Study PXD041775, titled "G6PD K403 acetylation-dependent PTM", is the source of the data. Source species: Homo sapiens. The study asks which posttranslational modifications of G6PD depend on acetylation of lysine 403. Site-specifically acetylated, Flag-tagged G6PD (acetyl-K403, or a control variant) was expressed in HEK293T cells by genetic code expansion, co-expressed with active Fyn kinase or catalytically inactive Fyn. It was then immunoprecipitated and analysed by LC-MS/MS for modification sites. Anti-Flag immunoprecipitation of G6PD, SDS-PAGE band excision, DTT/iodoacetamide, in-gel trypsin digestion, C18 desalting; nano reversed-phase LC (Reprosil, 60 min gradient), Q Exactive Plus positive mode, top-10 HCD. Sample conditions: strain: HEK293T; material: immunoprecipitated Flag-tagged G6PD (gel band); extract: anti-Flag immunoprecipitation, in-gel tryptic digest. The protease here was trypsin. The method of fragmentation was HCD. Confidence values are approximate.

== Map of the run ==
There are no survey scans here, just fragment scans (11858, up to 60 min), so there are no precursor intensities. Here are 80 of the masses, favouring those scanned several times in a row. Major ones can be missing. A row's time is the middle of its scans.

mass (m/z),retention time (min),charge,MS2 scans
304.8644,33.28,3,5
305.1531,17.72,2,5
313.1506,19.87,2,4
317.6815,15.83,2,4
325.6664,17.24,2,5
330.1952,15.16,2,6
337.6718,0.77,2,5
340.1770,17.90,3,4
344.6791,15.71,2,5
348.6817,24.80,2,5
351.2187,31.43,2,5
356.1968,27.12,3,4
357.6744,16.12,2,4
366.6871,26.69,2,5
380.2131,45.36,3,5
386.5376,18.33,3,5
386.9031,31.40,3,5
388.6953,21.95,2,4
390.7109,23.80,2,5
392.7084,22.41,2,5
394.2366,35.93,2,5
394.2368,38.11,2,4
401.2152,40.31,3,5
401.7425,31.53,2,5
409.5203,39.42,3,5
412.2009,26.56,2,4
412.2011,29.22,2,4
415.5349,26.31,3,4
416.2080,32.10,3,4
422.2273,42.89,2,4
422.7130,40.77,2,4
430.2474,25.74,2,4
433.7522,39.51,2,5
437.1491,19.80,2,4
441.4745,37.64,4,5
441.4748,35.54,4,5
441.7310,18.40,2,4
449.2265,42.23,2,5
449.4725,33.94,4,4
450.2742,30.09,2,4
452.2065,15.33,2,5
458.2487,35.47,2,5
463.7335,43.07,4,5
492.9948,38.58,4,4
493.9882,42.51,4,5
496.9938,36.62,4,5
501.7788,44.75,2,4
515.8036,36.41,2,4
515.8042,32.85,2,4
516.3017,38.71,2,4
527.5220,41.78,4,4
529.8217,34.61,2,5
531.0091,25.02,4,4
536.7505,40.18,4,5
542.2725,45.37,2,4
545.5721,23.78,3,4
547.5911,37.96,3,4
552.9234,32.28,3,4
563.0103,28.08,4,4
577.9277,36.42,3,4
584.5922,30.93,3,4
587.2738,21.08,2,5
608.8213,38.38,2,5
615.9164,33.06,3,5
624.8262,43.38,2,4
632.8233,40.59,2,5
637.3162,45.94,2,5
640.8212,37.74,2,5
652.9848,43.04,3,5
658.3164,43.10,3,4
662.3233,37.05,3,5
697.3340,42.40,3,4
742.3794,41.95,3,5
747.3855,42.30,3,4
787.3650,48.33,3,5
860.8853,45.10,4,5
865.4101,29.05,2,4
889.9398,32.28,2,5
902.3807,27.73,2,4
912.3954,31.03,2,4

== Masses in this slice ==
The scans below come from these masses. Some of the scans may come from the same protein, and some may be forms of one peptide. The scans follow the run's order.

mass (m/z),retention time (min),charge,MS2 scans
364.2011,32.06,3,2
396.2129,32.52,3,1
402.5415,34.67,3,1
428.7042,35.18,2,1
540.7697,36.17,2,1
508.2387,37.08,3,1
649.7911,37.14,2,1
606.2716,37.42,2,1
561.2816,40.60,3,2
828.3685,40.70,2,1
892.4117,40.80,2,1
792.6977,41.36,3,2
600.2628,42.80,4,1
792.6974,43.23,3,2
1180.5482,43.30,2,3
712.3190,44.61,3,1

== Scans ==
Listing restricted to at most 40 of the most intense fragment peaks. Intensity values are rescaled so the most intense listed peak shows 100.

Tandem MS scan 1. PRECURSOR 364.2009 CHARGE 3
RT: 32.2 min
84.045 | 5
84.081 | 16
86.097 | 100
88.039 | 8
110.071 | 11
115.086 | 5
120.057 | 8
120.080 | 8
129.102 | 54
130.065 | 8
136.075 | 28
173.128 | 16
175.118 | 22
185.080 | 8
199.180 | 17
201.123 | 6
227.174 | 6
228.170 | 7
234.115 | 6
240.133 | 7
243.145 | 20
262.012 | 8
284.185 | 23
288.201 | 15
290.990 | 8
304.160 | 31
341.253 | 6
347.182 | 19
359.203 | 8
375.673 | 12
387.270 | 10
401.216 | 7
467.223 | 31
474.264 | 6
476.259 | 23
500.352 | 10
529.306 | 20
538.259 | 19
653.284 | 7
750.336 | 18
Ions assigned: 175.118 y1 | 304.160 y2 | 467.223 y3 | 234.115 y3^2 | 538.259 y4 | 653.284 y5 | 750.336 y6 | 375.673 y6^2 | 228.170 b2 | 341.253 b3 | 84.045 immonium E-18 | 84.081 immonium K-17 | 86.097 immonium L/I | 88.039 immonium D | 136.075 immonium Y
Leading candidate: VKLPDAYER
Confidence: 0.99
Other contenders: none found
Protein: Glucose-6-phosphate 1-dehydrogenase (G6PD, P11413)

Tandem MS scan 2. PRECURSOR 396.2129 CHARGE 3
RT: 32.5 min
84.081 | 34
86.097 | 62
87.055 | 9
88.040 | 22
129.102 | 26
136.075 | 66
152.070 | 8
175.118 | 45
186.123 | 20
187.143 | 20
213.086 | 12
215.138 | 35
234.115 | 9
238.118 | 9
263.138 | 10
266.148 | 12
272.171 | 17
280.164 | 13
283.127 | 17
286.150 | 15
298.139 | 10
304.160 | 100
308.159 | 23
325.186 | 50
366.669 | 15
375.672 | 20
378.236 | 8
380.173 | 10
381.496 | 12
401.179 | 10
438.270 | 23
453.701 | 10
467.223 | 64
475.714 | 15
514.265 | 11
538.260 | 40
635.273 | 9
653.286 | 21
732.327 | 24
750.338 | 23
Ions assigned: -
Leading candidate: none found

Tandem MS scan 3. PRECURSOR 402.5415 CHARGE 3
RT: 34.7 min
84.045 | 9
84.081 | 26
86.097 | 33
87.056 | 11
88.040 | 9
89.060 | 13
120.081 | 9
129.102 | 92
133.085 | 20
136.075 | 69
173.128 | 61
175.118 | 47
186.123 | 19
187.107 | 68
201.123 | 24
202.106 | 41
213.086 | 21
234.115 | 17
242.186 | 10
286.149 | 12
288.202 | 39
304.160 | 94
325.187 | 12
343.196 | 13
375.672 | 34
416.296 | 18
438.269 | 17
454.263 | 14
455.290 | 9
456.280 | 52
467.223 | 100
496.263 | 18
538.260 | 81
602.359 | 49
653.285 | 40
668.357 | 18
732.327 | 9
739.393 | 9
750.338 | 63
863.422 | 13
Relative to scan 1, the neutral mass is about 115.02 Da heavier. Shared peaks include scan 1's y1, y2, y3, y3^2, y4, y5, y6 and y6^2. Moved by the same mass: scan 1's b2 to 343.196 (b3 here), b3 to 456.280 (b4 here).
Ions assigned: 175.118 y1 | 304.160 y2 | 467.223 y3 | 234.115 y3^2 | 538.260 y4 | 653.285 y5 | 750.338 y6 | 375.672 y6^2 | 863.422 y7 | 496.263 y8^2 | 343.196 b3 | 456.280 b4 | 668.357 b6 | 739.393 b7 | 286.149 y2-18 | 732.327 y6-18 | 325.187 b3-18 | 438.269 b4-18 | 88.040 a1 | 187.107 a2 | 213.086 int. PD | 242.186 int. KL | 454.263 int. KLPD | 84.045 immonium E-18 | 84.081 immonium K-17 | 86.097 immonium L/I | 136.075 immonium Y
Leading candidate: N[Deamidated]VKLPDAYER
Confidence: 0.98
Other contenders: none found
Protein: Glucose-6-phosphate 1-dehydrogenase (G6PD, P11413)

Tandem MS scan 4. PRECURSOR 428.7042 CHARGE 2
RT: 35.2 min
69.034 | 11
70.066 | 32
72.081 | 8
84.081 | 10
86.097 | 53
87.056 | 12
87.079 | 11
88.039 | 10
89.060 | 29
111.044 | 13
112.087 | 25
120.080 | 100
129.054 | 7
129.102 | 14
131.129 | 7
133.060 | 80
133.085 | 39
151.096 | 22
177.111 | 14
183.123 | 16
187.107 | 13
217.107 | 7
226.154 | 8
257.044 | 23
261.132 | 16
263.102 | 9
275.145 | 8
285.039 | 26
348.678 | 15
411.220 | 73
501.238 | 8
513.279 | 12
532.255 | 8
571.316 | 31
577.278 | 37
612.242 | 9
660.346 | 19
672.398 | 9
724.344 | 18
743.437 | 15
Ions assigned: 133.060 y1 | 226.154 b2 | 577.278 b5 | 724.344 b6 | 263.102 y2-17 | 513.279 b5-64 | 660.346 b6-64 | 70.066 immonium P | 84.081 immonium K-17 | 87.056 immonium N | 120.080 immonium F
Leading candidate: KPGM[Oxidation]FFN
Confidence: 0.60
Other contenders: KP[Oxidation]GMFFN, probability 0.30
Positional isomers that this scan does not fully resolve.
Protein: Glucose-6-phosphate 1-dehydrogenase (G6PD, P11413)

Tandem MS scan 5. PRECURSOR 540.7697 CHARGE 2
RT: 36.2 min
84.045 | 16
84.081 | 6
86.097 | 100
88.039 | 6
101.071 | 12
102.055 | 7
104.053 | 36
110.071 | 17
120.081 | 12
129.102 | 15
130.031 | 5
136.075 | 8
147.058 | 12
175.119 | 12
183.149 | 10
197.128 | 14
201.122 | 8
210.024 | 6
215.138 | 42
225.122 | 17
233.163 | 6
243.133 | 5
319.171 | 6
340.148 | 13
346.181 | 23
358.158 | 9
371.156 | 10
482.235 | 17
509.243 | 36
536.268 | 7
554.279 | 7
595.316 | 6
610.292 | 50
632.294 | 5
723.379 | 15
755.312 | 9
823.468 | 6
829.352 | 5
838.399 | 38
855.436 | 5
Ions assigned: 175.119 y1 | 346.181 y3 | 509.243 y4 | 610.292 y5 | 723.379 y6 | 838.399 y7 | 243.133 b2 | 358.158 b3 | 225.122 b2-18 | 340.148 b3-18 | 554.279 b5-18 | 102.055 a1 | 215.138 a2 | 84.045 immonium E-18 | 86.097 immonium L/I | 88.039 immonium D | 136.075 immonium Y
Leading candidate: ELDLTYGNR
Confidence: 0.99
Other contenders: none found
Protein: Glucose-6-phosphate 1-dehydrogenase (G6PD, P11413)

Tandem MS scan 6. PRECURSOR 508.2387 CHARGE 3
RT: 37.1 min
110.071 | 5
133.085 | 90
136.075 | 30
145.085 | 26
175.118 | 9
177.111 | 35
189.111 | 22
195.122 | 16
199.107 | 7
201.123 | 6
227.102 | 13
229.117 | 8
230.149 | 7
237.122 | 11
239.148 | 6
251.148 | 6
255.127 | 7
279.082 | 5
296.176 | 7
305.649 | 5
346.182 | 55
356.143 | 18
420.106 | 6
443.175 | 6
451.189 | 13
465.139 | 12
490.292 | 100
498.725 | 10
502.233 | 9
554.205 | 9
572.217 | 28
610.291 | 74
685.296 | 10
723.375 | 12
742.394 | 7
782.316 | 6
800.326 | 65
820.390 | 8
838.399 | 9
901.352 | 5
Compared with scan 5, this peptide measures about 442.17 Da heavier. Recurring here: that scan's y1, y3, y5, y6 and y7. Shifted by that mass: that scan's b2 to 685.296 (b6 here), b3 to 800.326 (b7 here).
Ions assigned: 175.118 y1 | 145.085 y2^2 | 346.182 y3 | 255.127 y4^2 | 610.291 y5 | 305.649 y5^2 | 723.375 y6 | 838.399 y7 | 227.102 b2 | 356.143 b3 | 443.175 b4 | 572.217 b5 | 685.296 b6 | 800.326 b7 | 820.390 y7-18 | 554.205 b5-18 | 782.316 b7-18 | 199.107 a2 | 502.233 p-18^3 | 201.123 int. LD-28 | 229.117 int. LD | 136.075 immonium Y
Leading candidate: PEESELDLTYGNR
Confidence: 0.99
Other contenders: none found
Protein: Glucose-6-phosphate 1-dehydrogenase (G6PD, P11413)

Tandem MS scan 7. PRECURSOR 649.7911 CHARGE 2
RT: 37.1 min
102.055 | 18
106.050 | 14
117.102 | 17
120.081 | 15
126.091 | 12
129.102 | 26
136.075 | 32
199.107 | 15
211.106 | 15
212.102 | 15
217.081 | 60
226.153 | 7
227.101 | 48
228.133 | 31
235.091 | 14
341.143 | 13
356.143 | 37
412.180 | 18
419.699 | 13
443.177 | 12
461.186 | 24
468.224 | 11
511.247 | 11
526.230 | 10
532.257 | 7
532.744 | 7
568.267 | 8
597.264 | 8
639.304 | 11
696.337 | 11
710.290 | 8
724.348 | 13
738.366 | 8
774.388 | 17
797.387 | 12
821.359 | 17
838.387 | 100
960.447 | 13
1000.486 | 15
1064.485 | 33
Ions assigned: 106.050 y1 | 235.091 y2 | 461.186 y4 | 226.153 b2 | 724.348 b6 | 838.387 b7 | 419.699 b7^2 | 468.224 b8^2 | 1064.485 b9 | 532.744 b9^2 | 597.264 b10^2 | 217.081 y2-18 | 443.177 y4-18 | 774.388 b7-64 | 821.359 b7-17 | 1000.486 b9-64 | 199.107 int. PE-28 | 212.102 int. NP | 227.101 int. PE | 341.143 int. NPE | 356.143 int. PEE | 710.290 int. PGM[Oxidation]FFN | 102.055 immonium E | 120.081 immonium F
Leading candidate: KPGM[Oxidation]FFNPEES
Confidence: 0.65
Other contenders: KP[Oxidation]GMFFNPEES, probability 0.30
Positional isomers that this scan does not fully resolve.
Protein: Glucose-6-phosphate 1-dehydrogenase (G6PD, P11413)

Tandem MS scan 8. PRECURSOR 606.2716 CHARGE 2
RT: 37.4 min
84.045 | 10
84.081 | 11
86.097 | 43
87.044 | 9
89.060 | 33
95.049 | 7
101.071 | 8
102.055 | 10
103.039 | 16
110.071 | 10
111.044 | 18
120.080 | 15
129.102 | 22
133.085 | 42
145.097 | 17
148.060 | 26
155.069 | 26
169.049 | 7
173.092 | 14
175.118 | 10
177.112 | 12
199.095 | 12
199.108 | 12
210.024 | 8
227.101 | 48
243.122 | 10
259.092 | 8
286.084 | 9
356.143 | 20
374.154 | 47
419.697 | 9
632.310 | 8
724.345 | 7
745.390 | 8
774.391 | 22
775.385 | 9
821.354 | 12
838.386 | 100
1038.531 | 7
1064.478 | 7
Ions assigned: 148.060 y1 | 374.154 y3 | 724.345 b6 | 838.386 b7 | 419.697 b7^2 | 1064.478 b9 | 259.092 y2-18 | 356.143 y3-18 | 821.354 b7-17 | 84.045 immonium E-18 | 84.081 immonium K-17 | 102.055 immonium E | 120.080 immonium F
Leading candidate: KP[Oxidation]GMFFNPEE
Confidence: 0.35
Other contenders: KPGM[Oxidation]FFNPEE, probability 0.15
Positional isomers that this scan does not fully resolve.
Protein: Glucose-6-phosphate 1-dehydrogenase (G6PD, P11413), if the peptide is right

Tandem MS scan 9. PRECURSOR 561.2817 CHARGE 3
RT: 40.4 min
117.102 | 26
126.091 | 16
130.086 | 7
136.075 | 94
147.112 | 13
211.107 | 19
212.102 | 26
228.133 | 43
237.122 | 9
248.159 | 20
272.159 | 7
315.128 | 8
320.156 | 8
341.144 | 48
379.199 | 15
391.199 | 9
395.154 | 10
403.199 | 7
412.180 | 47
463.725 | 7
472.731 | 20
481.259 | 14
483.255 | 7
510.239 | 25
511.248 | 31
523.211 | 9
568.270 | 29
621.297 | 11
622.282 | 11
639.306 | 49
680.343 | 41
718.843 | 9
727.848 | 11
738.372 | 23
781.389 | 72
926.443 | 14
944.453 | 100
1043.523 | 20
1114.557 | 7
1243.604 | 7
Ions assigned: 147.112 y1 | 248.159 y2 | 379.199 y3 | 510.239 y4 | 680.343 y5 | 781.389 y6 | 391.199 y6^2 | 944.453 y7 | 472.731 y7^2 | 1043.523 y8 | 1114.557 y9 | 1243.604 y10 | 727.848 y12^2 | 228.133 b2 | 568.270 b5 | 639.306 b6 | 738.372 b7 | 130.086 y1-17 | 926.443 y7-18 | 463.725 y7-18^2 | 718.843 y12-18^2 | 211.107 b2-17 | 621.297 b6-18 | 622.282 b6-17 | 212.102 int. PN | 272.159 int. TK[Acetyl] | 315.128 int. NEA | 341.144 int. PNE | 403.199 int. TK[Acetyl]M | 412.180 int. PNEA | 511.248 int. PNEAV | 126.091 immonium K(ac)-17 | 136.075 immonium Y
Leading candidate: VQPNEAVYTK[Acetyl]MMTK
Confidence: 0.90
Other contenders: none found
Protein: Glucose-6-phosphate 1-dehydrogenase (G6PD, P11413)

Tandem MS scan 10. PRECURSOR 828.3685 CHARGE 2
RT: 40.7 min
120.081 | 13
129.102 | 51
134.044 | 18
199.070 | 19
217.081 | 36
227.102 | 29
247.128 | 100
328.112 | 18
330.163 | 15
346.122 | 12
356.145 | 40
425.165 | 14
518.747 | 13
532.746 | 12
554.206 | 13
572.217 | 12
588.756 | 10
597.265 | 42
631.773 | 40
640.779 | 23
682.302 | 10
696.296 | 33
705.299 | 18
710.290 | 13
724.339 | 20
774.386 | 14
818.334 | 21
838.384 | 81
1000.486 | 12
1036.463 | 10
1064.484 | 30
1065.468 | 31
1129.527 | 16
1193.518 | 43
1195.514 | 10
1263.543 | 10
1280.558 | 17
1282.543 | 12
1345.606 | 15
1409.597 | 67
Ions assigned: 134.044 y1 | 247.128 y2 | 818.334 y7 | 724.339 b6 | 838.384 b7 | 1064.484 b9 | 532.746 b9^2 | 1193.518 b10 | 597.265 b10^2 | 1280.558 b11 | 640.779 b11^2 | 1409.597 b12 | 705.299 b12^2 | 588.756 b10-17^2 | 1263.543 b11-17 | 631.773 b11-18^2 | 696.296 b12-18^2 | 199.070 int. ES-18 | 217.081 int. ES | 227.102 int. PE | 328.112 int. EES-18 | 330.163 int. SEL | 346.122 int. EES | 356.145 int. PEE | 572.217 int. PEESE | 710.290 int. P[Oxidation]GMFFN | 120.081 immonium F
Leading candidate: KP[Oxidation]GMFFNPEESELD
Confidence: 0.70
Other contenders: KPGM[Oxidation]FFNPEESELD, probability 0.25
Positional isomers that this scan does not fully resolve.
Protein: Glucose-6-phosphate 1-dehydrogenase (G6PD, P11413)

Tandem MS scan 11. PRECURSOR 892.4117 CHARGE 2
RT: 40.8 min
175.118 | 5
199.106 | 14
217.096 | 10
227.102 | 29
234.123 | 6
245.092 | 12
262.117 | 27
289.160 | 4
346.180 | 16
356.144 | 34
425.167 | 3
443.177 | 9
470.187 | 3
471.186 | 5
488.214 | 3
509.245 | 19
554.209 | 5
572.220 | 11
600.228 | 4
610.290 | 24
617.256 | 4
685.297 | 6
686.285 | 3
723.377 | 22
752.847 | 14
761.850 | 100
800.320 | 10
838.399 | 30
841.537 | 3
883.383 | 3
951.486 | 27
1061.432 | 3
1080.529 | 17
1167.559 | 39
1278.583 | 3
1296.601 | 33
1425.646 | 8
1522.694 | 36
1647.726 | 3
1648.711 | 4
Against scan 6, this peptide measures about 261.11 Da heavier. The peaks in common include that scan's y1, y3, y5, y6 and y7. Shifted by that mass: that scan's b2 to 488.214 (b4 here), b3 to 617.256 (b5 here), b7 to 1061.432 (b9 here).
Ions assigned: 175.118 y1 | 289.160 y2 | 346.180 y3 | 509.245 y4 | 610.290 y5 | 723.377 y6 | 838.399 y7 | 951.486 y8 | 1080.529 y9 | 1167.559 y10 | 1296.601 y11 | 1425.646 y12 | 1522.694 y13 | 761.850 y13^2 | 262.117 b2 | 488.214 b4 | 617.256 b5 | 1061.432 b9 | 1278.583 y11-18 | 752.847 y13-18^2 | 245.092 b2-17 | 471.186 b4-17 | 600.228 b5-17 | 234.123 a2 | 199.106 int. PE-28 | 227.102 int. PE | 356.144 int. PEE | 443.177 int. PEES | 470.187 int. NPEE | 572.220 int. PEESE | 685.297 int. PEESEL
Leading candidate: FNPEESELDLTYGNR
Confidence: 0.99
Other contenders: none found
Protein: Glucose-6-phosphate 1-dehydrogenase (G6PD, P11413)

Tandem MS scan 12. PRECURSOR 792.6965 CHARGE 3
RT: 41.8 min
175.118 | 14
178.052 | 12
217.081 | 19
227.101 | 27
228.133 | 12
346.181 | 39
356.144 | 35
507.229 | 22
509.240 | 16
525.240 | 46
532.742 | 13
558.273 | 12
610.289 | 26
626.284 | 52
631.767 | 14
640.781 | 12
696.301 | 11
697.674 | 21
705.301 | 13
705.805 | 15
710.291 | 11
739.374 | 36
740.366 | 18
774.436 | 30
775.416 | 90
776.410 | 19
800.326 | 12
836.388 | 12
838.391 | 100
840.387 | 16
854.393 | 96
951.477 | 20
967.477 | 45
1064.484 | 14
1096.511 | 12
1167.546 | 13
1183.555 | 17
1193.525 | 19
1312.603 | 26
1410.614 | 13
Ions assigned: -
Leading candidate: no peptide assigned

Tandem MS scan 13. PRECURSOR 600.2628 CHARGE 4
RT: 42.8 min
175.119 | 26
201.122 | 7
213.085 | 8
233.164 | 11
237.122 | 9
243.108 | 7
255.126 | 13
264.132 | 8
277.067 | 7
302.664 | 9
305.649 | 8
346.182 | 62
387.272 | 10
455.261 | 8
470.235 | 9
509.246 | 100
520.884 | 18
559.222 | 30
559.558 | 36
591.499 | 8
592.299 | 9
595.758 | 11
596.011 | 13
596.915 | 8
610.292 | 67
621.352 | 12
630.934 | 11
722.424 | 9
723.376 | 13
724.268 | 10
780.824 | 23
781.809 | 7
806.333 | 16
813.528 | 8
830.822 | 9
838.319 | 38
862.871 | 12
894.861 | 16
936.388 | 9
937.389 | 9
Ions assigned: 175.119 y1 | 346.182 y3 | 509.246 y4 | 255.126 y4^2 | 610.292 y5 | 305.649 y5^2 | 723.376 y6 | 780.824 b13^2 | 936.388 b16-18^2 | 595.758 p-18^4 | 596.011 p-18^4 13C
Leading candidate: KP[Oxidation]GMFFNPEESELDLTYGNR and a calcium ion in place of two protons (+37.947 Da), position not fixed by the fragments
Confidence: 0.30
Other contenders: KPGM[Oxidation]FFNPEESELDLTYGNR and a calcium ion in place of two protons (+37.947 Da), position not fixed by the fragments, probability 0.10
Positional isomers that this scan does not fully resolve.
Protein: Glucose-6-phosphate 1-dehydrogenase (G6PD, P11413), if the peptide is right

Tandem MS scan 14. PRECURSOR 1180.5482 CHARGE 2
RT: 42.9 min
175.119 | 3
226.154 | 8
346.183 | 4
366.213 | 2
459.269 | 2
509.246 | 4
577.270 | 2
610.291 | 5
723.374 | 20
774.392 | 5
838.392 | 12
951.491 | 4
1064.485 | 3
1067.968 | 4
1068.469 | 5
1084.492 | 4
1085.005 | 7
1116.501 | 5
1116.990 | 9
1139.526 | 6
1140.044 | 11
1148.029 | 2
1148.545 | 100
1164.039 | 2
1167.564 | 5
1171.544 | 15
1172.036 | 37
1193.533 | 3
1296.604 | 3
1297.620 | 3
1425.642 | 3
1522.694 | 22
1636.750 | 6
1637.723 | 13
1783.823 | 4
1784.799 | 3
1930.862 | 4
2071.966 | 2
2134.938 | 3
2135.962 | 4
Compared with scan 11, this peptide measures about 576.27 Da heavier. The peaks in common include scan 11's y3, y4, y5, y6, y8, y10, y11 and y12. Shifted by that mass: scan 11's b2 to 838.392 (b7 here), b4 to 1064.485 (b9 here), b5 to 1193.533 (b10 here), b9 to 1637.723 (b14 here).
Ions assigned: 175.119 y1 | 346.183 y3 | 509.246 y4 | 610.291 y5 | 723.374 y6 | 951.491 y8 | 1167.564 y10 | 1296.604 y11 | 1425.642 y12 | 1636.750 y14 | 1783.823 y15 | 1930.862 y16 | 2134.938 y18 | 1067.968 y18^2 | 1116.501 y19^2 | 226.154 b2 | 577.270 b5 | 838.392 b7 | 1064.485 b9 | 1193.533 b10 | 1522.694 b13 | 1637.723 b14 | 2071.966 b18 | 366.213 b4-64 | 774.392 b7-64 | 1084.492 b19-18^2 | 1148.545 p-64^2 | 1171.544 p-18^2 | 1172.036 p-17^2 | 1068.469 y18^2 13C
Leading candidate: KPGM[Oxidation]FFNPEESELDLTYGNR
Confidence: 0.99
Other contenders: none found
Protein: Glucose-6-phosphate 1-dehydrogenase (G6PD, P11413)

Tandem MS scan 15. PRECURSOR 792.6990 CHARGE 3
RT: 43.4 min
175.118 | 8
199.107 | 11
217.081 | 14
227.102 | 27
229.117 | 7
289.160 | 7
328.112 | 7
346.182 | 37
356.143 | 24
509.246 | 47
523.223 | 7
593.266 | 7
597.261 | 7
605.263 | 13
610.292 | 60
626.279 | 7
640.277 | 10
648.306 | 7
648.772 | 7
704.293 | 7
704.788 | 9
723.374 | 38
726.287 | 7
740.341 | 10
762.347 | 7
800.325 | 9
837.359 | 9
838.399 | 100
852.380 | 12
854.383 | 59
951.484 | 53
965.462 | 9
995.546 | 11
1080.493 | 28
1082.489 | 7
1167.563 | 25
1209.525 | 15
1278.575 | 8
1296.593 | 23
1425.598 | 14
Compared with scan 14, this peptide measures about 15.99 Da heavier. Recurring here: that scan's y1, y3, y4, y5, y6, y8, y10 and y11. Shifted by that mass: that scan's b5 to 593.266, b7 to 854.383, b9 to 1080.493, b10 to 1209.525.
Ions assigned: 175.118 y1 | 289.160 y2 | 346.182 y3 | 509.246 y4 | 610.292 y5 | 723.374 y6 | 838.399 y7 | 951.484 y8 | 1167.563 y10 | 1296.593 y11 | 593.266 b5 | 740.341 b6 | 854.383 b7 | 1080.493 b9 | 1209.525 b10 | 605.263 b10^2 | 648.772 b11^2 | 1425.598 b12 | 1278.575 y11-18 | 837.359 b7-17 | 704.293 b12-18^2 | 704.788 b12-17^2 | 199.107 int. PE-28 | 217.081 int. ES | 227.102 int. PE | 229.117 int. LD | 356.143 int. PEE | 726.287 int. PGM[Dioxidation]FFN
Leading candidate: KPGM[Dioxidation]FFNPEESELDLTYGNR
Confidence: 0.85
Other contenders: none found
Protein: Glucose-6-phosphate 1-dehydrogenase (G6PD, P11413)

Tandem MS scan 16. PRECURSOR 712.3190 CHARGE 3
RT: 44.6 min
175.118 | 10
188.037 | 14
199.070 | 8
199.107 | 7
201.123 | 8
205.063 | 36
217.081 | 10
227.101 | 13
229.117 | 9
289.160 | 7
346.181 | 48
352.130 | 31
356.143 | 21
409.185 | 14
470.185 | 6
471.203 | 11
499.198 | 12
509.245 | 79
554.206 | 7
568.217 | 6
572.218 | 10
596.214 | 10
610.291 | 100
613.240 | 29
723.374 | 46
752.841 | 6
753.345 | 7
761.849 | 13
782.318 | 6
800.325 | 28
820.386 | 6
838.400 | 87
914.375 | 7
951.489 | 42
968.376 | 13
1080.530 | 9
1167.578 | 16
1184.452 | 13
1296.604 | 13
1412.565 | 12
Relative to scan 14, the neutral mass is about 225.15 Da lighter. Shared peaks include scan 14's y1, y3, y4, y5, y6, y8 and y11. Moved by the same mass: scan 14's b5 to 352.130 (b3 here), b7 to 613.240 (b5 here), b10 to 968.376 (b8 here), b14 to 1412.565 (b12 here).
Ions assigned: 175.118 y1 | 289.160 y2 | 346.181 y3 | 509.245 y4 | 610.291 y5 | 723.374 y6 | 838.400 y7 | 951.489 y8 | 1080.530 y9 | 1296.604 y11 | 761.849 y13^2 | 205.063 b2 | 352.130 b3 | 499.198 b4 | 613.240 b5 | 968.376 b8 | 1184.452 b10 | 1412.565 b12 | 820.386 y7-18 | 752.841 y13-18^2 | 753.345 y13-17^2 | 596.214 b5-17 | 471.203 a4 | 199.070 int. ES-18 | 199.107 int. PE-28 | 201.123 int. LD-28 | 217.081 int. ES | 227.101 int. PE | 229.117 int. LD | 356.143 int. PEE | 409.185 int. FFN | 470.185 int. NPEE | 572.218 int. PEESE
Leading candidate: GM[Oxidation]FFNPEESELDLTYGNR
Confidence: 0.99
Other contenders: none found
Protein: Glucose-6-phosphate 1-dehydrogenase (G6PD, P11413)

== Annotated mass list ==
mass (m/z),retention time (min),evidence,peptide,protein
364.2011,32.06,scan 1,VKLPDAYER,G6PD
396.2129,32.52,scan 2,unlabelled,-
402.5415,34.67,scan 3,N[Deamidated]VKLPDAYER,G6PD
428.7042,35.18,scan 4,KPGM[Oxidation]FFN (site uncertain),G6PD
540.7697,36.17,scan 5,ELDLTYGNR,G6PD
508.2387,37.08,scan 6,PEESELDLTYGNR,G6PD
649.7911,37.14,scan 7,KPGM[Oxidation]FFNPEES (site uncertain),G6PD
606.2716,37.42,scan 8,KP[Oxidation]GMFFNPEE (only a guess),"G6PD, if the peptide is right"
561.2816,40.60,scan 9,VQPNEAVYTK[Acetyl]MMTK,G6PD
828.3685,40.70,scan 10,KP[Oxidation]GMFFNPEESELD (site uncertain),G6PD
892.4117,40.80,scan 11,FNPEESELDLTYGNR,G6PD
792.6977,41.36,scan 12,unlabelled,-
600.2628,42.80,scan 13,KP[Oxidation]GMFFNPEESELDLTYGNR + a calcium ion in place of two protons (+37.947 Da) (site open) (only a guess),"G6PD, if the peptide is right"
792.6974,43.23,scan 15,KPGM[Dioxidation]FFNPEESELDLTYGNR,G6PD
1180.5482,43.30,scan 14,KPGM[Oxidation]FFNPEESELDLTYGNR,G6PD
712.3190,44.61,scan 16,GM[Oxidation]FFNPEESELDLTYGNR,G6PD

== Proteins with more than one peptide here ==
- Scans 1, 3, 4, 5, 6, 7, 9, 10, 11, 14, 15 and 16: 11 peptides of Glucose-6-phosphate 1-dehydrogenase (G6PD, P11413). These scans cover residues 394-427 and 430-439 of its 515 residues. Scans 8 and 13 may belong here too.